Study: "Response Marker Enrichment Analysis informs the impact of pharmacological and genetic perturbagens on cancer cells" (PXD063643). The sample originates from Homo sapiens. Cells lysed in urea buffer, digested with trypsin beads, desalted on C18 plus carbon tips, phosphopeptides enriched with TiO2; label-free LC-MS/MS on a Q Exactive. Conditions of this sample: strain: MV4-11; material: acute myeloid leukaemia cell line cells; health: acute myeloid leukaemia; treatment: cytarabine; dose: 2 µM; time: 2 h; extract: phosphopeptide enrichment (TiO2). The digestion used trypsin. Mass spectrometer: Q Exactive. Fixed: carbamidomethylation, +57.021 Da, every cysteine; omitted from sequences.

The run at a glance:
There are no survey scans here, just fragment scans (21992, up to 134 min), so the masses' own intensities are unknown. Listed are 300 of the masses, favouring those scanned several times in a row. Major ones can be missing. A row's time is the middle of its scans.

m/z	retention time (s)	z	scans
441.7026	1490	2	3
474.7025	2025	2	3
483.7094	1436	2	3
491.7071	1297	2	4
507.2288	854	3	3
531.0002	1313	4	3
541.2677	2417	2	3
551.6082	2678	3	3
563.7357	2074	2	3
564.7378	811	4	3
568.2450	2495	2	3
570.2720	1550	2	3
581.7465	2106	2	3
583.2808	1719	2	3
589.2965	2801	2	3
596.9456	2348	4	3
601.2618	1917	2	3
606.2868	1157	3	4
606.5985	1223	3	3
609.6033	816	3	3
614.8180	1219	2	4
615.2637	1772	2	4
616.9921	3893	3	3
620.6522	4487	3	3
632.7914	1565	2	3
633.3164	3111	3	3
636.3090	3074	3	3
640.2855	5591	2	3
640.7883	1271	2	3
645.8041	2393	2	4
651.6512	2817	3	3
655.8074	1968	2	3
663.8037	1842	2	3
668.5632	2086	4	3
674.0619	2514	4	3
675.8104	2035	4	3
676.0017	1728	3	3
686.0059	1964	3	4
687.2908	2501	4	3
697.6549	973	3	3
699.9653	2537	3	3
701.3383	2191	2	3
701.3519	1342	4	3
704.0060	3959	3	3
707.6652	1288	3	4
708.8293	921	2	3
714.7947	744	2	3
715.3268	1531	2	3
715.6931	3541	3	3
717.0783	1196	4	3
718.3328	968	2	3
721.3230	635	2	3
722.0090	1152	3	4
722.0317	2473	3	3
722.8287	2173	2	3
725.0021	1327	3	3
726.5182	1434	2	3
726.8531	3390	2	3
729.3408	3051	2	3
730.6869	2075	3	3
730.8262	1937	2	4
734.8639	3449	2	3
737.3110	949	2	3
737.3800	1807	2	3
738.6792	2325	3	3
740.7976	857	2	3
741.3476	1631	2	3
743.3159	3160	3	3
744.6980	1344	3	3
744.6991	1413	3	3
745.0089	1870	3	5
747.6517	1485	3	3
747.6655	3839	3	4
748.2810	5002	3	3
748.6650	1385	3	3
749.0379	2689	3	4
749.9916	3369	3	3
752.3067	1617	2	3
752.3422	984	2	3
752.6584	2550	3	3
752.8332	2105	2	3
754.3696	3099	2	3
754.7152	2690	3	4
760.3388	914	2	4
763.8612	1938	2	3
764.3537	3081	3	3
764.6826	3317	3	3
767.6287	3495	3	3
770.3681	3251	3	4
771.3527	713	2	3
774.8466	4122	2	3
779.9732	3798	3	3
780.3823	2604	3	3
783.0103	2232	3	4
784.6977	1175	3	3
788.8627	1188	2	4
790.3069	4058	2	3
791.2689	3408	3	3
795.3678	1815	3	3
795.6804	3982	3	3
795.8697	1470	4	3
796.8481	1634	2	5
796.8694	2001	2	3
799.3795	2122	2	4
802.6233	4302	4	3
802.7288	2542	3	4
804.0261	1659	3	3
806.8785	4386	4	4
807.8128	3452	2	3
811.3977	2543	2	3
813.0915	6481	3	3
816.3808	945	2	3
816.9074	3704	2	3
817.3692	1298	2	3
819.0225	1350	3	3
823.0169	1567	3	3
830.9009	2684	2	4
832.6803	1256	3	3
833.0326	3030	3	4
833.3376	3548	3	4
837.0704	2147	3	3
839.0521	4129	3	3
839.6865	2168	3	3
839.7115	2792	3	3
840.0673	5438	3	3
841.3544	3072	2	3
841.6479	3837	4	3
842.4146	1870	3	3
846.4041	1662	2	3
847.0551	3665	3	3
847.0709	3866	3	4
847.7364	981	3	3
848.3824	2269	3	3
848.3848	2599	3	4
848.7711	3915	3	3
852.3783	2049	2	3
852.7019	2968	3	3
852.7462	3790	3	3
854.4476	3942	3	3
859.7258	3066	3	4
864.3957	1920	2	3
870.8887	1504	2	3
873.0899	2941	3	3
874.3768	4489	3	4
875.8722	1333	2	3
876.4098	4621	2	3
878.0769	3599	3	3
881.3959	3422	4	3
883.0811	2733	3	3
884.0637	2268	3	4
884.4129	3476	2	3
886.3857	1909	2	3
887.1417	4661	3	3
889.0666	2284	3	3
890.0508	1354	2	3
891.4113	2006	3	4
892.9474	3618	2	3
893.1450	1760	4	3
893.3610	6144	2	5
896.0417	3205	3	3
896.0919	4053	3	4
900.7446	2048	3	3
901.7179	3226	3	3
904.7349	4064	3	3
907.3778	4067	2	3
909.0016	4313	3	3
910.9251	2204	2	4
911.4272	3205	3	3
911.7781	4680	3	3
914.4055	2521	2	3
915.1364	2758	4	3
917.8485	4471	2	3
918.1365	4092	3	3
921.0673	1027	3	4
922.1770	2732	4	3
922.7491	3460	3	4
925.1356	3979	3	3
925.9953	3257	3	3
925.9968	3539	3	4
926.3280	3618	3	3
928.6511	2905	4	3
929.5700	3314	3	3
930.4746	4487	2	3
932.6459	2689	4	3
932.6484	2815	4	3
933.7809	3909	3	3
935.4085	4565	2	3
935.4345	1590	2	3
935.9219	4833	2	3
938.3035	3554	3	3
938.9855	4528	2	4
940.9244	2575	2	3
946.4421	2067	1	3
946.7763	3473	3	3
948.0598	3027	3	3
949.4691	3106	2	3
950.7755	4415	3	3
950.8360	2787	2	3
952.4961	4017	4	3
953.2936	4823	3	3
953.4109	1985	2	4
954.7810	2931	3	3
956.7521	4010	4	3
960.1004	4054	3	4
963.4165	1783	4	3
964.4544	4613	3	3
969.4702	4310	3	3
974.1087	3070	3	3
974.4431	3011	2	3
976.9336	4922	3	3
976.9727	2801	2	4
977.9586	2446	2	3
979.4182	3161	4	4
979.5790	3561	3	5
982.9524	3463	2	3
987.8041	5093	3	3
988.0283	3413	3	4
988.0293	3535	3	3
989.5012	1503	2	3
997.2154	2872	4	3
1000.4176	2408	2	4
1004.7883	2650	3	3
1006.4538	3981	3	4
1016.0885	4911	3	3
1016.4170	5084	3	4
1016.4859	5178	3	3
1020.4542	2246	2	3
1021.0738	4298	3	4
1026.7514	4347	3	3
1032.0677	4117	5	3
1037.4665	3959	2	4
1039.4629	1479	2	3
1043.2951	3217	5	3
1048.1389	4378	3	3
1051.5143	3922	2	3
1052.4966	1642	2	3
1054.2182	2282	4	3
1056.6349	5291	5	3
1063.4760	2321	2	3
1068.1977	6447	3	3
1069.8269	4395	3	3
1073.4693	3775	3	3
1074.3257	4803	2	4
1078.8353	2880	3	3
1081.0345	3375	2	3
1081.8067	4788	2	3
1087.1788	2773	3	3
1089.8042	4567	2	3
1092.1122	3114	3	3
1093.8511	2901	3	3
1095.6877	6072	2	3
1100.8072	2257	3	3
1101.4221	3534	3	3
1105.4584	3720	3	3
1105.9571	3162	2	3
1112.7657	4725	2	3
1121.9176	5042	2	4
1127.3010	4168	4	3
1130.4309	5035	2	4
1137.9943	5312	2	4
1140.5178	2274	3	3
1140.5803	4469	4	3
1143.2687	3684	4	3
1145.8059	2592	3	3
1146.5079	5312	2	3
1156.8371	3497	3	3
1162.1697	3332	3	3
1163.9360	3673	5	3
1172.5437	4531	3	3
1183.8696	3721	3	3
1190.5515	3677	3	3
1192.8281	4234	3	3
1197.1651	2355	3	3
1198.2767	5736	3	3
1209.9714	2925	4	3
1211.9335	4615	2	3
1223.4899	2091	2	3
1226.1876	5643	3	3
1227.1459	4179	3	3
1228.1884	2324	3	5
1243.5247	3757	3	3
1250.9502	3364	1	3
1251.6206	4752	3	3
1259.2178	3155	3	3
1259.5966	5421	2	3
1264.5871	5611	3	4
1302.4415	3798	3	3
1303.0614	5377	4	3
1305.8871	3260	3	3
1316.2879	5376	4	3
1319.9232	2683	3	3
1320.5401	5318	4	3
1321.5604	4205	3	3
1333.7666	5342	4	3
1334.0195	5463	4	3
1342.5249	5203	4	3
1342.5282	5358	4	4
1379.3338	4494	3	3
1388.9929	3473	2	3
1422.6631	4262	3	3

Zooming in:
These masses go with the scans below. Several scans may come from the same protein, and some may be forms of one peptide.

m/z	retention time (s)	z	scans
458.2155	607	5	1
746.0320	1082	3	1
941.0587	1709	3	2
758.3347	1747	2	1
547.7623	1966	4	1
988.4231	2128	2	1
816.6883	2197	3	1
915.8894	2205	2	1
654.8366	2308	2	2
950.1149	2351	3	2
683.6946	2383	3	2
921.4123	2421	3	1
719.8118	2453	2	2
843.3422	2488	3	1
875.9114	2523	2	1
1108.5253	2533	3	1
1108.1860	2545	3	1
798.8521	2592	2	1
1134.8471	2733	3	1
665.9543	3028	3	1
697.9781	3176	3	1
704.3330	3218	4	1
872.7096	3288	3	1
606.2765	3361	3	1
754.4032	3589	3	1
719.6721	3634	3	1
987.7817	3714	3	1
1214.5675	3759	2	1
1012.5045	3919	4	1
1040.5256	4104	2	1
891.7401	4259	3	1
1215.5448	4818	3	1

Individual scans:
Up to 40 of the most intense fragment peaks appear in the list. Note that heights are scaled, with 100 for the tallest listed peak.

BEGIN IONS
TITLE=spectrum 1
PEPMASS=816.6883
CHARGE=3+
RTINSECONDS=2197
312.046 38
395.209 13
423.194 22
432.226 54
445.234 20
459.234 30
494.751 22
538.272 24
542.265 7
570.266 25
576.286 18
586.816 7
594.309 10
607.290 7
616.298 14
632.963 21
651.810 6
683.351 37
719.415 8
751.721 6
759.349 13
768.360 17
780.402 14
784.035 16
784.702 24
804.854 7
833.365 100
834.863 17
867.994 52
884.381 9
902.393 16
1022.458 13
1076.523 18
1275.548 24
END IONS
Plausible peptides:
  DGLHFLPHASSSAQS[Phospho]PCGSPGMK, probability 0.45
  DGLHFLPHASSS[Phospho]AQSPCGSPGMK, probability 0.30
  DGLHFLPHASS[Phospho]SAQSPCGSPGMK, probability 0.15
  DGLHFLPHAS[Phospho]SSAQSPCGSPGMK, probability 0.05
These differ only in where the modification sits.
Fragment ions (first sequence):
y4+: 432.23
y6+: 576.29
y8+: 833.37
b4+: 423.19
b5+: 570.27
b6+: 683.35
b7+: 780.40
b8++: 459.23
b9++: 494.75
b10++: 538.27
y9-H3PO4+: 902.39
y13-H3PO4+: 1275.55
b12-H2O++: 616.30
b13-H2O++: 651.81
b15-H3PO4++: 759.35
p-H3PO4+++: 784.04

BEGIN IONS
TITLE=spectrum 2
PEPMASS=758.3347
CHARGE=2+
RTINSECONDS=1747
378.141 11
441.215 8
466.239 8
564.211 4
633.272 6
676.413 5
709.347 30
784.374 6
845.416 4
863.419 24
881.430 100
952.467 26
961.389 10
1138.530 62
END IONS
Plausible peptides:
  S[Phospho]PLGEAPPGTPPCR, probability 0.90
Fragment ions:
y7+: 784.37
y8+: 881.43
y8++: 441.22
y9+: 952.47
y11+: 1138.53
b3+: 378.14
b5+: 564.21
y8-H2O+: 863.42
p-H3PO4++: 709.35

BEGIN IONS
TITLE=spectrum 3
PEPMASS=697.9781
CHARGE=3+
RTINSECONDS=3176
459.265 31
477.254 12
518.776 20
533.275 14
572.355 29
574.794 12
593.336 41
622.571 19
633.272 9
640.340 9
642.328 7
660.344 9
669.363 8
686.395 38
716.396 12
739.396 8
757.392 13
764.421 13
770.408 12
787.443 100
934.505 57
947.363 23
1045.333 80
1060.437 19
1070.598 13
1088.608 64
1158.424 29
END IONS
Plausible peptides:
  KDS[Phospho]DTESSDLFTNLNLGR, probability 0.30
  KDSDTES[Phospho]SDLFTNLNLGR, probability 0.30
  KDSDT[Phospho]ESSDLFTNLNLGR, probability 0.20
  KDSDTESS[Phospho]DLFTNLNLGR, probability 0.05
These differ only in where the modification sits.
Fragment ions (first sequence):
y4+: 459.27
y5+: 572.36
y6+: 686.40
y7+: 787.44
y8+: 934.51
b9+: 1045.33
b10+: 1158.42
y6-NH3+: 669.36
y7-NH3+: 770.41
y12-NH3++: 660.34
b9-H3PO4+: 947.36
b10-H3PO4+: 1060.44

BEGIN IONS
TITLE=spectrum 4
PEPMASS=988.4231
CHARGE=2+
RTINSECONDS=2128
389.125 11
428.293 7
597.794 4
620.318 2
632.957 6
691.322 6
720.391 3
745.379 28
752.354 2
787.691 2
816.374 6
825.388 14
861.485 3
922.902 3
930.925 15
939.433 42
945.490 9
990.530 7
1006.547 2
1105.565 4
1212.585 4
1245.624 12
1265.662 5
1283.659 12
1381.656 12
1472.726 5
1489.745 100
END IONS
Plausible peptides:
  NNCPFS[Phospho]ADENYRPLAK, probability 0.90
Fragment ions:
y4+: 428.29
y7+: 861.49
y8+: 990.53
y9+: 1105.57
b3+: 389.13
y11-H3PO4+: 1245.62
y13-H3PO4+: 1489.75
y13-H3PO4++: 745.38
y14-H3PO4++: 825.39
y15-NH3++: 922.90
p-H3PO4++: 939.43

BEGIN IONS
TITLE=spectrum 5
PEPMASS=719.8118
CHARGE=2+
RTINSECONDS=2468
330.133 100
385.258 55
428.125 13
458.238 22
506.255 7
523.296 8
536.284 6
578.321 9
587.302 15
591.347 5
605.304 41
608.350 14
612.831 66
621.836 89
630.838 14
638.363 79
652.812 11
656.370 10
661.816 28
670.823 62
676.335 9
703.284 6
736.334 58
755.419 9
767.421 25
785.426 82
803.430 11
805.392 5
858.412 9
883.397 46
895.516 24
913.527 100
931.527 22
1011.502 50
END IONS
Plausible peptides:
  S[Phospho]PYKFPSS[Phospho]PLR, probability 0.85
  S[Phospho]PYKFPS[Phospho]SPLR, probability 0.05
These differ only in where the modification sits.
Fragment ions (first sequence):
y3+: 385.26
y6+: 736.33
y7+: 883.40
y8+: 1011.50
y8++: 506.26
b3+: 428.13
b5+: 703.28
y6-H3PO4+: 638.36
y7-H3PO4+: 785.43
y8-H3PO4+: 913.53
b4-H3PO4+: 458.24
b5-H3PO4+: 605.30
p-H3PO4++: 670.82
int PYKF: 536.28

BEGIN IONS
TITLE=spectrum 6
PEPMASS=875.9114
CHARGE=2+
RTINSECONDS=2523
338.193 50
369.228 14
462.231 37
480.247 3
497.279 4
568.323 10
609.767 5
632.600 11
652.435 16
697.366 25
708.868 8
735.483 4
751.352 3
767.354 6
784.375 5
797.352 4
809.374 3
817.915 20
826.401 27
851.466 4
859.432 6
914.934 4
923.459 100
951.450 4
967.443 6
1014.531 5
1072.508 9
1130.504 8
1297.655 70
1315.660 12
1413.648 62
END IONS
Plausible peptides:
  SLHPWYGITPTSS[Phospho]PK, probability 0.35
  SLHPWYGIT[Phospho]PTSSPK, probability 0.30
  SLHPWYGITPTS[Phospho]SPK, probability 0.15
  SLHPWYGITPT[Phospho]SSPK, probability 0.05
These differ only in where the modification sits.
Fragment ions (first sequence):
y7+: 797.35
y9+: 967.44
y10+: 1130.50
y12+: 1413.65
b6+: 784.38
y12-H3PO4+: 1315.66
y13-NH3++: 767.35

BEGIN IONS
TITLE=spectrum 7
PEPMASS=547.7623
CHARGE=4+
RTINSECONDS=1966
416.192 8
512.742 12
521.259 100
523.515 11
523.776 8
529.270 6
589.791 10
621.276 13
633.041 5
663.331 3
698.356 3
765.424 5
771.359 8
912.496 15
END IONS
Plausible peptides:
  RPS[Phospho]LLSEFHPGSDRPQER, probability 0.75
  RPSLLS[Phospho]EFHPGSDRPQER, probability 0.15
These differ only in where the modification sits.
Fragment ions (first sequence):
y4+: 529.27
y9++: 521.26
y10++: 589.79
y11++: 663.33
y13++: 771.36
y9-NH3++: 512.74
b7-H3PO4+: 765.42
b8-H3PO4+: 912.50
int GSDR: 416.19

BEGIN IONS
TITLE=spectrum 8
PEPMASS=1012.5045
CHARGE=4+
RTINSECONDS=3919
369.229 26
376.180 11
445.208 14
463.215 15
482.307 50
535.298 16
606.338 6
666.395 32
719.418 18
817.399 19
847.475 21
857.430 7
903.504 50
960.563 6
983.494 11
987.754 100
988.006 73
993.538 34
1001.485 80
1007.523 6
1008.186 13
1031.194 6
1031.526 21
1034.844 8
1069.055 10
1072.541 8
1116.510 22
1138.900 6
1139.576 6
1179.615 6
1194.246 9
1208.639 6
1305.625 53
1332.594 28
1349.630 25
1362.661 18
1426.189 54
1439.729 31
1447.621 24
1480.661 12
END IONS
Plausible peptides:
  GKGDGSELLAGPGGPPAERTEDEEFLIQHLLQAPS[Phospho]PPR via the M+1 peak, probability 0.85
Fragment ions:
y3+: 369.23
b9+: 857.43
b13+: 1139.58
b26++: 1305.63
b28++: 1426.19
y5-H3PO4+: 535.30
y6-H3PO4+: 606.34
y8-H3PO4+: 847.48
y9-H3PO4+: 960.56
y20-H3PO4++: 1179.62
p-H3PO4++++: 987.75
p-H3PO4++++ 13C: 988.01

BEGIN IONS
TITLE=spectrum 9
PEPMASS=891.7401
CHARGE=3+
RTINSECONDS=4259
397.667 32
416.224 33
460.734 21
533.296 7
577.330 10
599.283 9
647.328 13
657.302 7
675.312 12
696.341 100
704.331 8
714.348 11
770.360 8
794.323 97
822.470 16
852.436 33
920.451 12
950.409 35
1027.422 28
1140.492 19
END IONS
Plausible peptides:
  SGFSDPYCLLGIEQGVGVPGGS[Phospho]PGSR, probability 0.60
Fragment ions:
y4+: 416.22
y8+: 794.32
y8++: 397.67
y10+: 950.41
b9+: 1027.42
b10+: 1140.49
y7-H3PO4+: 599.28
y8-H3PO4+: 696.34
y10-H3PO4+: 852.44
int PYCLL: 647.33

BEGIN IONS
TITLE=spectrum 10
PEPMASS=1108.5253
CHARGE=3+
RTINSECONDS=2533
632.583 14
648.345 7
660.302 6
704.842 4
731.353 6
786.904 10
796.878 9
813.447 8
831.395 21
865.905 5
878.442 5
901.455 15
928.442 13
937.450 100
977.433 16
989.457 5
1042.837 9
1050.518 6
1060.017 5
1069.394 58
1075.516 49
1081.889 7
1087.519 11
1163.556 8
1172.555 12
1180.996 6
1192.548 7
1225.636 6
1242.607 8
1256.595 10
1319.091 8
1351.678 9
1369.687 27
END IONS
Plausible peptides:
  KKGDGVLDSPDSGLPPS[Phospho]PSPSHWGLAAGGGGGER via the M+1 peak, probability 0.80
  KKGDGVLDSPDSGLPPSPS[Phospho]PSHWGLAAGGGGGER via the M+1 peak, probability 0.05
These differ only in where the modification sits.
Fragment ions (first sequence):
y8+: 660.30
y9+: 731.35
y11+: 901.46
y12+: 1087.52
y15++: 704.84
y17++: 796.88
y20++: 977.43
b8+: 813.45
b13+: 1256.60
b14+: 1369.69
b17++: 865.91
y18-H3PO4++: 831.40
y20-H3PO4++: 928.44
b14-H2O+: 1351.68
p-H3PO4+++: 1075.52

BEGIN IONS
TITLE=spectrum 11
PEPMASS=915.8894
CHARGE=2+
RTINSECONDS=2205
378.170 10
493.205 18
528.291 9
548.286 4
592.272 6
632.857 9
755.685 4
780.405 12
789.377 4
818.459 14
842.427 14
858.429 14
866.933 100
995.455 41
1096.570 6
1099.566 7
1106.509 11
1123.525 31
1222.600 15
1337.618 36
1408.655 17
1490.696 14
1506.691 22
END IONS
Plausible peptides:
  SS[Phospho]PAADVQGENFCAAVK, probability 0.75
  S[Phospho]SPAADVQGENFCAAVK, probability 0.15
These differ only in where the modification sits.
Fragment ions (first sequence):
y5+: 548.29
y9+: 995.46
y10+: 1123.53
y11+: 1222.60
y12+: 1337.62
y13+: 1408.66
y10-NH3+: 1106.51

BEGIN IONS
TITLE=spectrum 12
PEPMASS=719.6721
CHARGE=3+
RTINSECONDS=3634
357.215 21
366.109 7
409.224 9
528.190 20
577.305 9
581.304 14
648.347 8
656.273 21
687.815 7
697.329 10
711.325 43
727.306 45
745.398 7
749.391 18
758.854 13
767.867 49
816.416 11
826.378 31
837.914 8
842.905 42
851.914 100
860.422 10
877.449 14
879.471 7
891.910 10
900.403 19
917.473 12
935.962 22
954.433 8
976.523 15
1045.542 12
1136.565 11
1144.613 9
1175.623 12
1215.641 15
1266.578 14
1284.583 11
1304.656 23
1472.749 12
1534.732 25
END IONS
Plausible peptides: unassigned

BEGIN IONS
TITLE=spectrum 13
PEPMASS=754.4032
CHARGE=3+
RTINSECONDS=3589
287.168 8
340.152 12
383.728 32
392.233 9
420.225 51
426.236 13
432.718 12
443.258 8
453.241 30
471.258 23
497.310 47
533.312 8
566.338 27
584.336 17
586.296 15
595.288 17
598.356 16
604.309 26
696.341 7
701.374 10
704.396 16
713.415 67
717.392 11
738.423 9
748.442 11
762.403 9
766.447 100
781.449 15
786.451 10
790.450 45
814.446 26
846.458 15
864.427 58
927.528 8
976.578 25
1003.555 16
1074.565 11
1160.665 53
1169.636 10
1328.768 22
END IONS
Plausible peptides:
  AGGTALLPGPPAPSPLPATPLS[Phospho]AK, probability 0.90
Fragment ions:
y5+: 595.29
y6+: 696.34
y8+: 864.43
y8++: 432.72
y10+: 1074.57
y15++: 762.40
b6+: 471.26
b7+: 584.34
b9+: 738.42
b12+: 1003.56
y3-H3PO4+: 287.17
y5-H3PO4+: 497.31
y6-H3PO4+: 598.36
y6-NH3++: 340.15
y8-H3PO4+: 766.45
y8-H3PO4++: 383.73
y10-H3PO4+: 976.58
y12-H3PO4+: 1160.67
y14-H3PO4+: 1328.77
y15-H3PO4++: 713.42
y17-H3PO4++: 790.45
b6-H2O+: 453.24
b7-H2O+: 566.34
b14-H2O+: 1169.64
int PGPPA: 420.23

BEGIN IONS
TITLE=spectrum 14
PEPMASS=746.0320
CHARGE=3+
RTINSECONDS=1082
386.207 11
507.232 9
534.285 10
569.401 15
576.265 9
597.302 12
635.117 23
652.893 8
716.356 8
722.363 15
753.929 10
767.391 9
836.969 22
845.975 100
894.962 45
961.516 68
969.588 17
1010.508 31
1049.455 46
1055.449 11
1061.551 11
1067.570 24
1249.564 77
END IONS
Plausible peptides:
  SESGSPSAGGHSKPPHS[Phospho]PLVLK, probability 0.90
Fragment ions:
y5+: 569.40
y9+: 1067.57
y9++: 534.29
y14++: 767.39
y17++: 894.96
y20++: 1010.51
y9-H3PO4+: 969.59
y15-H3PO4++: 753.93
y17-H3PO4++: 845.98
y20-H3PO4++: 961.52
b13-H2O++: 576.27
b14-NH3+: 1249.56
int PSAGGH: 507.23

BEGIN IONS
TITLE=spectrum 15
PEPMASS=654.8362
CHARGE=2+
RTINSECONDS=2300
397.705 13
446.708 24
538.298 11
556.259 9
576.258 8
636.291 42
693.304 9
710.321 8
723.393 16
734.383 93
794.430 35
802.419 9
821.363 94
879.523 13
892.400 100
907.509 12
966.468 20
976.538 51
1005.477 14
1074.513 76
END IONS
Plausible peptides:
  RLS[Phospho]AQGQAISVV, probability 0.85
Fragment ions:
b5+: 636.29
b6+: 693.30
b7+: 821.36
b8+: 892.40
b8++: 446.71
b9+: 1005.48
b7-H3PO4+: 723.39
b8-H3PO4+: 794.43
b9-H3PO4+: 907.51
b10-H2O+: 1074.51

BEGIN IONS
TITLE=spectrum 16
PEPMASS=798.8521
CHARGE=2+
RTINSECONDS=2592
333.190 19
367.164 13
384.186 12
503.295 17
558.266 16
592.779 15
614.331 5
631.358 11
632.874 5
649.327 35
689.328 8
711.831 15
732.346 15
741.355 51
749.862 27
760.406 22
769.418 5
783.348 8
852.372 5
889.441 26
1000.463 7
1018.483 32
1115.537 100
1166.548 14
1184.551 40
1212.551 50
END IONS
Plausible peptides:
  SNLS[Phospho]PEEEQGLWK, probability 0.99
Fragment ions:
y2+: 333.19
y4+: 503.30
y5+: 631.36
y6+: 760.41
y7+: 889.44
y8+: 1018.48
y9+: 1115.54
y9++: 558.27
y5-NH3+: 614.33
y8-H2O+: 1000.46
y10-H3PO4+: 1184.55
y10-H3PO4++: 592.78
y11-H3PO4++: 649.33
b4-H3PO4+: 384.19
b11-H3PO4+: 1166.55
p-H3PO4++: 749.86

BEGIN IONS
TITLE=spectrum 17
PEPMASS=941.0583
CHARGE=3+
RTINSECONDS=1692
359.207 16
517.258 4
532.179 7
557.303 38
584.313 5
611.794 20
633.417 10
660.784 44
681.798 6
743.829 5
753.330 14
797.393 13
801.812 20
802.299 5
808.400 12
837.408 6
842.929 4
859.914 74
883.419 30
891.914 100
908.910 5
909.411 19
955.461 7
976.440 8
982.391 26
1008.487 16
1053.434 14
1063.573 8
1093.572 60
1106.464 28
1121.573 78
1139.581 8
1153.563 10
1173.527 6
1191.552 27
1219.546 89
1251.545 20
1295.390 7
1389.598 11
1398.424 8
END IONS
Plausible peptides:
  ATASPRPS[Phospho]SGNIPS[Phospho]SPTASGGGS[Phospho]PTSPR, probability 0.75
  ATASPRPS[Phospho]SGNIPSS[Phospho]PTAS[Phospho]GGGSPTSPR, probability 0.10
These differ only in where the modification sits.
Fragment ions (first sequence):
y3+: 359.21
y5+: 557.30
y10+: 982.39
y11+: 1053.43
y13+: 1251.55
y16++: 801.81
b6+: 584.31
b11+: 1106.46
b12+: 1219.55
y9-H3PO4+: 797.39
y11-H3PO4+: 955.46
y13-H3PO4+: 1153.56
y14-H2O++: 660.78
b9-H3PO4+: 837.41
b11-H3PO4+: 1008.49
b12-H3PO4+: 1121.57
a12+: 1191.55

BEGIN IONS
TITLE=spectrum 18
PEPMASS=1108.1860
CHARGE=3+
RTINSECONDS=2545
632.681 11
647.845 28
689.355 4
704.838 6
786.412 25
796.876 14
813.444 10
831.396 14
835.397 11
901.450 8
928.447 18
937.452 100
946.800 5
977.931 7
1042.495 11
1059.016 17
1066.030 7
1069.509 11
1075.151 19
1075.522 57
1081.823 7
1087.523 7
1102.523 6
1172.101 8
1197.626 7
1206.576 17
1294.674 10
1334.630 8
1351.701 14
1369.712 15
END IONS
Plausible peptides:
  KKGDGVLDS[Phospho]PDSGLPPSPSPSHWGLAAGGGGGER, probability 0.30
  KKGDGVLDSPDSGLPPS[Phospho]PSPSHWGLAAGGGGGER, probability 0.20
These differ only in where the modification sits.
Fragment ions (first sequence):
y11+: 901.45
y12+: 1087.52
y15++: 704.84
y17++: 796.88
y20++: 937.45
y23++: 1066.03
b8+: 813.44
y12-H2O+: 1069.51
y13-H2O+: 1206.58
y18-H2O++: 831.40
y20-H2O++: 928.45
b14-H3PO4+: 1351.70
p-H3PO4+++: 1075.52
p-NH3+++: 1102.52

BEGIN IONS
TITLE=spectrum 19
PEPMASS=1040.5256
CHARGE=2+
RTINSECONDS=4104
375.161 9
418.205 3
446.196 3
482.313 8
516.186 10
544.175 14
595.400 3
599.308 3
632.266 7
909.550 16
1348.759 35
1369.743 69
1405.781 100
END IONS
Plausible peptides:
  EPS[Phospho]PALGPNLDGSGLLPRPI, probability 0.90
Fragment ions:
y4+: 482.31
y5+: 595.40
y9+: 909.55
y13+: 1348.76
y14+: 1405.78
b5-H2O+: 544.18

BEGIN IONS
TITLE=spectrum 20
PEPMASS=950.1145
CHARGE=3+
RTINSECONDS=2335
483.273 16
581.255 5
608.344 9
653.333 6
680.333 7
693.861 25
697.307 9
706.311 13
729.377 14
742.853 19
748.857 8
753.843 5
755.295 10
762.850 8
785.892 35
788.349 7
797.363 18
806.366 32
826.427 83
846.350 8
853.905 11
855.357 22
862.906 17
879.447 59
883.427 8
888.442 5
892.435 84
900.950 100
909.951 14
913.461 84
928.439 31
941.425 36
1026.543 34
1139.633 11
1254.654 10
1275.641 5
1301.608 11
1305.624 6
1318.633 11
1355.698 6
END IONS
Plausible peptides:
  LS[Phospho]PHAFKTESGEETDLISPPQEEVK, probability 0.45
  LSPHAFKTES[Phospho]GEETDLISPPQEEVK, probability 0.25
  LSPHAFKT[Phospho]ESGEETDLISPPQEEVK, probability 0.20
These differ only in where the modification sits.
Fragment ions (first sequence):
y6+: 729.38
y7+: 826.43
y8+: 913.46
y9+: 1026.54
y10+: 1139.63
y11+: 1254.65
y12+: 1355.70
b15++: 855.36
b10-NH3++: 581.26
b14-H3PO4++: 748.86
b15-H3PO4++: 806.37
b15-H2O++: 846.35
b16-H3PO4++: 862.91

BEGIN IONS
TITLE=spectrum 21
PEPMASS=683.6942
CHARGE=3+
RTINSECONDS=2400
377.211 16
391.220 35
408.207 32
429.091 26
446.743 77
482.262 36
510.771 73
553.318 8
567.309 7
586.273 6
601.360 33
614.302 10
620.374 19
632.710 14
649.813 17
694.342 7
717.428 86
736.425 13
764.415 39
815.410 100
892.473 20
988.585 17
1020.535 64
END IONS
Plausible peptides:
  RHPPLYQAGLTPPLS[Phospho]PPK, probability 0.99
Fragment ions:
y7+: 815.41
y7++: 408.21
b3+: 391.22
b5+: 601.36
b6+: 764.42
b7+: 892.47
b7++: 446.74
b8++: 482.26
b9+: 1020.54
b9++: 510.77
b10++: 567.31
y6-H3PO4+: 620.37
y7-H3PO4+: 717.43
y10-H3PO4+: 988.59
a6+: 736.43

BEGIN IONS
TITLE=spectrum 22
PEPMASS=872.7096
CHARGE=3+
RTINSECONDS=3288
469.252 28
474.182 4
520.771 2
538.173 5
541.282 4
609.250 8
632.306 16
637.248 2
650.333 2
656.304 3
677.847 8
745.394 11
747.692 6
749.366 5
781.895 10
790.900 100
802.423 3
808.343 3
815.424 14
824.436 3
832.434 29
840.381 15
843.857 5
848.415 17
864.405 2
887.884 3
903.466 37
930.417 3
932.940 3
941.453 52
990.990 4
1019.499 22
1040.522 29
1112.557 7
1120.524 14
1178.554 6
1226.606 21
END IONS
Plausible peptides:
  YDSDGVWDPEKWHASLYPAS[Phospho]GR, probability 0.99
Fragment ions:
y8+: 930.42
b5+: 538.17
b6+: 637.25
b13++: 808.34
b14++: 843.86
y5-H3PO4+: 469.25
y6-H3PO4+: 632.31
y7-H3PO4+: 745.39
y8-H3PO4+: 832.43
y9-H3PO4+: 903.47
y10-H3PO4+: 1040.52
y10-H3PO4++: 520.77
y11-H3PO4+: 1226.61
y12-H3PO4++: 677.85
y14-H3PO4++: 790.90
y15-H3PO4++: 848.42
y16-H3PO4++: 941.45
y17-H3PO4++: 990.99
y18-H3PO4++: 1019.50
y20-H3PO4++: 1120.52
a6+: 609.25
int PEKWHA: 749.37

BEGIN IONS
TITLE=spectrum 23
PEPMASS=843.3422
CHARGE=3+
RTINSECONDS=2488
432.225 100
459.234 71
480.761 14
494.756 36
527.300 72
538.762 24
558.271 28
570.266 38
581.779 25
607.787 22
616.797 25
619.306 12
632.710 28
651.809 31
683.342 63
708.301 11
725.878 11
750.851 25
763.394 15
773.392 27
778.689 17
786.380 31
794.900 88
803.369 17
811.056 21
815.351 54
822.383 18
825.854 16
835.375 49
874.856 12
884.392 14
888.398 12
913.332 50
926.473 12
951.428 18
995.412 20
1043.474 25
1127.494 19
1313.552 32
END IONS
Plausible peptides:
  DGLHFLPHASSSAQS[Phospho]PCGS[Phospho]PGMK, probability 0.80
  DGLHFLPHASSS[Phospho]AQSPCGS[Phospho]PGMK, probability 0.05
These differ only in where the modification sits.
Fragment ions (first sequence):
y4+: 432.23
y8+: 913.33
b5+: 570.27
b6+: 683.34
b8++: 459.23
b9++: 494.76
b11++: 581.78
y6-H3PO4+: 558.27
y8-H3PO4+: 815.35
b13-H2O++: 651.81

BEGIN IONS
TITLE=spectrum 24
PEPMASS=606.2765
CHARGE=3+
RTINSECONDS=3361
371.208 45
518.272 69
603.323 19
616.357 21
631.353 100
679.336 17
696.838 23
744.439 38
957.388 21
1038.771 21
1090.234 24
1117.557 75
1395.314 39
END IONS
Plausible peptides:
  S[Phospho]TGVFQDEELLFSHK, probability 0.55
  ST[Phospho]GVFQDEELLFSHK, probability 0.35
These differ only in where the modification sits.
Fragment ions (first sequence):
y3+: 371.21
y4+: 518.27
y5+: 631.35
y6+: 744.44
y9+: 1117.56
y11++: 696.84

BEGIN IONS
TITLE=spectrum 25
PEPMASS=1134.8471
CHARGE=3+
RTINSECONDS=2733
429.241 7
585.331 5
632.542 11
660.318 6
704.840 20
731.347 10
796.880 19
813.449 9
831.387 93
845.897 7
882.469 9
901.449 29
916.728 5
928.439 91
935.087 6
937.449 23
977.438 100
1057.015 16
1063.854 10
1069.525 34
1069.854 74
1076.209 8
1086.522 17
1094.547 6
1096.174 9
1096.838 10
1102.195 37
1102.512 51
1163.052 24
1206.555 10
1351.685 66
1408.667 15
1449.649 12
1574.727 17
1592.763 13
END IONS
Plausible peptides:
  KKGDGVLDS[Phospho]PDSGLPPS[Phospho]PSPSHWGLAAGGGGGER, probability 0.90
Fragment ions:
y8+: 660.32
y9+: 731.35
y11+: 901.45
y15+: 1408.67
y15++: 704.84
y17+: 1592.76
y17++: 796.88
y20++: 977.44
b4+: 429.24
b6+: 585.33
b8+: 813.45
b14+: 1449.65
y12-H2O+: 1069.53
y13-H2O+: 1206.56
y17-H2O+: 1574.73
y18-H3PO4++: 831.39
y20-H3PO4++: 928.44
y23-H3PO4++: 1057.02
y25-H3PO4++: 1163.05
b9-H3PO4+: 882.47
b11-H3PO4+: 1094.55
b14-H3PO4+: 1351.69
p-H3PO4+++: 1102.20

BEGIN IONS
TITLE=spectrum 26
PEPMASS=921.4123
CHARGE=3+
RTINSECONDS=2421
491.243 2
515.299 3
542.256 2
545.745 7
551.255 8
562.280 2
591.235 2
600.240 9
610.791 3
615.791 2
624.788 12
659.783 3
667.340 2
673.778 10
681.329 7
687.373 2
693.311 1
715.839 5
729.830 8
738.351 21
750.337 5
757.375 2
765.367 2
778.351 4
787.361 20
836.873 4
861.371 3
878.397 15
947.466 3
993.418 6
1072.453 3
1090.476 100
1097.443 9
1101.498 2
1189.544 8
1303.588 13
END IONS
Plausible peptides:
  ARPPS[Phospho]EHNTEFLNVPDQGMAGMQR, probability 0.85
  ARPPSEHNT[Phospho]EFLNVPDQGMAGMQR, probability 0.15
These differ only in where the modification sits.
Fragment ions (first sequence):
y4+: 491.24
y5+: 562.28
y6+: 693.31
y7+: 750.34
y8+: 878.40
y9+: 993.42
y10+: 1090.48
y10++: 545.75
y11+: 1189.54
y12+: 1303.59
b10++: 600.24
b11++: 673.78
b14++: 836.87
y8-NH3+: 861.37
y10-H2O+: 1072.45
b7-H3PO4+: 757.38
b10-H3PO4+: 1101.50
b10-H3PO4++: 551.26
b10-H2O++: 591.24
b11-H3PO4++: 624.79
b12-H3PO4++: 681.33
b13-H3PO4++: 738.35
b13-H2O++: 778.35

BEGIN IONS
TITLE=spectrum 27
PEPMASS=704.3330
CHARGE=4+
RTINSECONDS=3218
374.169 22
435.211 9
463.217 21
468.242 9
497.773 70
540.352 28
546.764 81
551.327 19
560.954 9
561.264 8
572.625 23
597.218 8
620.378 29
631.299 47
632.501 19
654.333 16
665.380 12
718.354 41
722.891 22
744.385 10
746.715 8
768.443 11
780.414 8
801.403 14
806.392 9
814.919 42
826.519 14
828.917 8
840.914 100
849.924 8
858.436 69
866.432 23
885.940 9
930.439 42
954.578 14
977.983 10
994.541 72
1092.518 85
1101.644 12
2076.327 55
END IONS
Plausible peptides:
  SPMFPALGEASS[Phospho]DDDLFQSAKPKPAK, probability 0.90
  SPMFPALGEAS[Phospho]SDDDLFQSAKPKPAK, probability 0.10
These differ only in where the modification sits.
Fragment ions (first sequence):
y5+: 540.35
y8+: 826.52
y9+: 954.58
y10+: 1101.64
y10++: 551.33
y12++: 665.38
y13++: 722.89
y14++: 780.41
y20++: 1092.52
b6+: 631.30
b7+: 744.39
b8+: 801.40
b9+: 930.44
y15-H3PO4++: 814.92
y16-H3PO4++: 858.44

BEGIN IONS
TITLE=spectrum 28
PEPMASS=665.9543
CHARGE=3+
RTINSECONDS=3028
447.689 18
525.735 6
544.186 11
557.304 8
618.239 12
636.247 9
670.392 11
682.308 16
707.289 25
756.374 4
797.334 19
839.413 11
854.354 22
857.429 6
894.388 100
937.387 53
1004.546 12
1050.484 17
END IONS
Plausible peptides:
  RGS[Phospho]PSAAFTFPDTDDFGK, probability 0.80
  RGSPS[Phospho]AAFTFPDTDDFGK, probability 0.10
These differ only in where the modification sits.
Fragment ions (first sequence):
y6+: 682.31
y7+: 797.33
y8+: 894.39
y8++: 447.69
b6+: 636.25
b7+: 707.29
b8+: 854.35
b6-H2O+: 618.24
b8-H3PO4+: 756.37
b9-H3PO4+: 857.43
b9-H2O+: 937.39
int PDTDD: 544.19

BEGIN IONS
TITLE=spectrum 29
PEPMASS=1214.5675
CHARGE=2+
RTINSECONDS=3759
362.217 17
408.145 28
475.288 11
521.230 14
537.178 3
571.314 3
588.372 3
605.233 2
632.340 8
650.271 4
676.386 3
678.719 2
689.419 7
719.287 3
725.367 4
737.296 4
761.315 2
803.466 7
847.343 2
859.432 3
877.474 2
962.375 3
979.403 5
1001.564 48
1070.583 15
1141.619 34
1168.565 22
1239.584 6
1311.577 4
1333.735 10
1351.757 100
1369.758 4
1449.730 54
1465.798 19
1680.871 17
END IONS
Plausible peptides:
  DYEIESQNPLAS[Phospho]PTNTLLGSAK, probability 0.99
Fragment ions:
y5+: 475.29
y6+: 588.37
y7+: 689.42
y8+: 803.47
y10+: 1001.56
y11+: 1168.57
y12+: 1239.58
y14+: 1449.73
y14++: 725.37
b3+: 408.15
b4+: 521.23
b5+: 650.27
b6+: 737.30
b8+: 979.40
y11-H3PO4+: 1070.58
y12-H3PO4+: 1141.62
y12-H3PO4++: 571.31
y14-H3PO4+: 1351.76
y14-H3PO4++: 676.39
y15-H3PO4+: 1465.80
y17-H3PO4+: 1680.87
b6-H2O+: 719.29
b7-H2O+: 847.34
b8-NH3+: 962.38

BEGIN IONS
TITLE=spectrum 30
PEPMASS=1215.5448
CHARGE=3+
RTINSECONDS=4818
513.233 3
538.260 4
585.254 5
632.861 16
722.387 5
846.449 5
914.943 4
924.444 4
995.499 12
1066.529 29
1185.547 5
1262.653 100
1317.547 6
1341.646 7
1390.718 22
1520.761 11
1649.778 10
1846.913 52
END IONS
Plausible peptides: unknown

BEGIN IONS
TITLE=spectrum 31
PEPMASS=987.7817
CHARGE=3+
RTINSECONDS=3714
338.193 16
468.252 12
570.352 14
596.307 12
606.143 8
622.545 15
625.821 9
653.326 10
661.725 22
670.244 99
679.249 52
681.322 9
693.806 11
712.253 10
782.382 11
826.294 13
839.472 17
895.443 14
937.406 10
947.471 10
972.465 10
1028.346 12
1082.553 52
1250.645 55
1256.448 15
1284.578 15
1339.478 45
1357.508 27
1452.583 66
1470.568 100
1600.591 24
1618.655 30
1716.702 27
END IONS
Plausible peptides:
  HDSEQDNSDNNTIFVQGLGENVTIESV, probability 0.90
Fragment ions:
y9+: 947.47
b6+: 712.25
b7+: 826.29
b9+: 1028.35
b11+: 1256.45
b12+: 1357.51
b12++: 679.25
b13+: 1470.57
b15+: 1716.70
b12-H2O+: 1339.48
b12-H2O++: 670.24
b13-H2O+: 1452.58
b14-NH3+: 1600.59

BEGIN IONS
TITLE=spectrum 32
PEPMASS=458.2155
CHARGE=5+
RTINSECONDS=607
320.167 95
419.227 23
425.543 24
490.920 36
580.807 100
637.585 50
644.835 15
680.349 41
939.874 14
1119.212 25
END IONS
Plausible peptides:
  RYS[Phospho]PESQAQSVHHQRPGSR, probability 0.70
  RY[Phospho]SPESQAQSVHHQRPGSR, probability 0.10
  RYSPES[Phospho]QAQSVHHQRPGSR, probability 0.05
These differ only in where the modification sits.
Fragment ions (first sequence):
y7++: 419.23
y10++: 580.81
y11++: 644.84
y12++: 680.35

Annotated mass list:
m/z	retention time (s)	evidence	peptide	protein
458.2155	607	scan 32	RYS[Phospho]PESQAQSVHHQRPGSR (site uncertain)	NCOR1
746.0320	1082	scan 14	SESGSPSAGGHSKPPHS[Phospho]PLVLK	MYC
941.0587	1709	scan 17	ATASPRPS[Phospho]SGNIPS[Phospho]SPTASGGGS[Phospho]PTSPR (site uncertain)	BIN2
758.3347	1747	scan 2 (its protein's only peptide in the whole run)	S[Phospho]PLGEAPPGTPPCR	ZNF428 (rests on one peptide)
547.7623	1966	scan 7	RPS[Phospho]LLSEFHPGSDRPQER (site uncertain)	NCOR1
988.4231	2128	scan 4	NNCPFS[Phospho]ADENYRPLAK	PCM1
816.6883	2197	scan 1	DGLHFLPHASSSAQS[Phospho]PCGSPGMK (site uncertain)	CCDC88A
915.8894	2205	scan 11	SS[Phospho]PAADVQGENFCAAVK (site uncertain)	LILRB4
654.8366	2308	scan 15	RLS[Phospho]AQGQAISVV	SYMPK
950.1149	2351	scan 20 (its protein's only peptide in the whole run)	LS[Phospho]PHAFKTESGEETDLISPPQEEVK (site uncertain)	TGOLN2 (rests on one peptide)
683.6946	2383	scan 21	RHPPLYQAGLTPPLS[Phospho]PPK	PRR12
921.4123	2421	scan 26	ARPPS[Phospho]EHNTEFLNVPDQGMAGMQR (site uncertain)	MYO1F
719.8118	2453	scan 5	S[Phospho]PYKFPSS[Phospho]PLR (site uncertain)	RB1
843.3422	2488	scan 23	DGLHFLPHASSSAQS[Phospho]PCGS[Phospho]PGMK (site uncertain)	CCDC88A
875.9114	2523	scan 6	SLHPWYGITPTSS[Phospho]PK (site uncertain)	MICALL1
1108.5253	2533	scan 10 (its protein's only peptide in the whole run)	KKGDGVLDSPDSGLPPS[Phospho]PSPSHWGLAAGGGGGER via the M+1 peak (site uncertain)	RFLNB (rests on one peptide)
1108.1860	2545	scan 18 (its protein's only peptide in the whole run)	KKGDGVLDS[Phospho]PDSGLPPSPSPSHWGLAAGGGGGER (only a guess)	RFLNB, if the peptide is right (rests on one peptide)
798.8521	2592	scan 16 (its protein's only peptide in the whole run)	SNLS[Phospho]PEEEQGLWK	FAM76B (rests on one peptide)
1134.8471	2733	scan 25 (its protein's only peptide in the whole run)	KKGDGVLDS[Phospho]PDSGLPPS[Phospho]PSPSHWGLAAGGGGGER	RFLNB (rests on one peptide)
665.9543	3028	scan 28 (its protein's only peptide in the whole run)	RGS[Phospho]PSAAFTFPDTDDFGK (site uncertain)	TTC7A (rests on one peptide)
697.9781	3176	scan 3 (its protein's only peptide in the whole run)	KDS[Phospho]DTESSDLFTNLNLGR (site uncertain)	ZNF330 (rests on one peptide)
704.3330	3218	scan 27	SPMFPALGEASS[Phospho]DDDLFQSAKPKPAK (site uncertain)	WASHC2A (or a close relative)
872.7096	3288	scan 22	YDSDGVWDPEKWHASLYPAS[Phospho]GR	EIF4ENIF1
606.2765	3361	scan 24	S[Phospho]TGVFQDEELLFSHK (site uncertain)	WASHC2A (or a close relative)
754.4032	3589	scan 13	AGGTALLPGPPAPSPLPATPLS[Phospho]AK	ARHGEF18
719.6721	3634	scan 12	no label	-
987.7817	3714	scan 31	HDSEQDNSDNNTIFVQGLGENVTIESV	FUS
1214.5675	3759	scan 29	DYEIESQNPLAS[Phospho]PTNTLLGSAK	NUFIP2
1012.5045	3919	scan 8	GKGDGSELLAGPGGPPAERTEDEEFLIQHLLQAPS[Phospho]PPR via the M+1 peak	PRR12
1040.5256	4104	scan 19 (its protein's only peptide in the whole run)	EPS[Phospho]PALGPNLDGSGLLPRPI	TRIM56 (rests on one peptide)
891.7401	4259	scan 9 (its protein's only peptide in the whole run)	SGFSDPYCLLGIEQGVGVPGGS[Phospho]PGSR (uncertain)	UNC13D, if the peptide is right (rests on one peptide)
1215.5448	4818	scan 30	no label	-

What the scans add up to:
- Scans 7 and 32: 2 peptides of Nuclear receptor corepressor 1 (NCOR1, O75376). These scans cover residues 68-85 and 2100-2118 of its 2440 residues.
- Scans 8 and 21: 2 peptides of Proline-rich protein 12 (PRR12, Q9ULL5). These scans cover residues 617-654 and 1294-1311 of its 2036 residues.
- Scans 24 and 27: 2 peptides of WASH complex subunit 2A (WASHC2A, Q641Q2). These scans cover residues 836-850 and 1169-1194 of its 1341 residues. Each could also come from a close relative.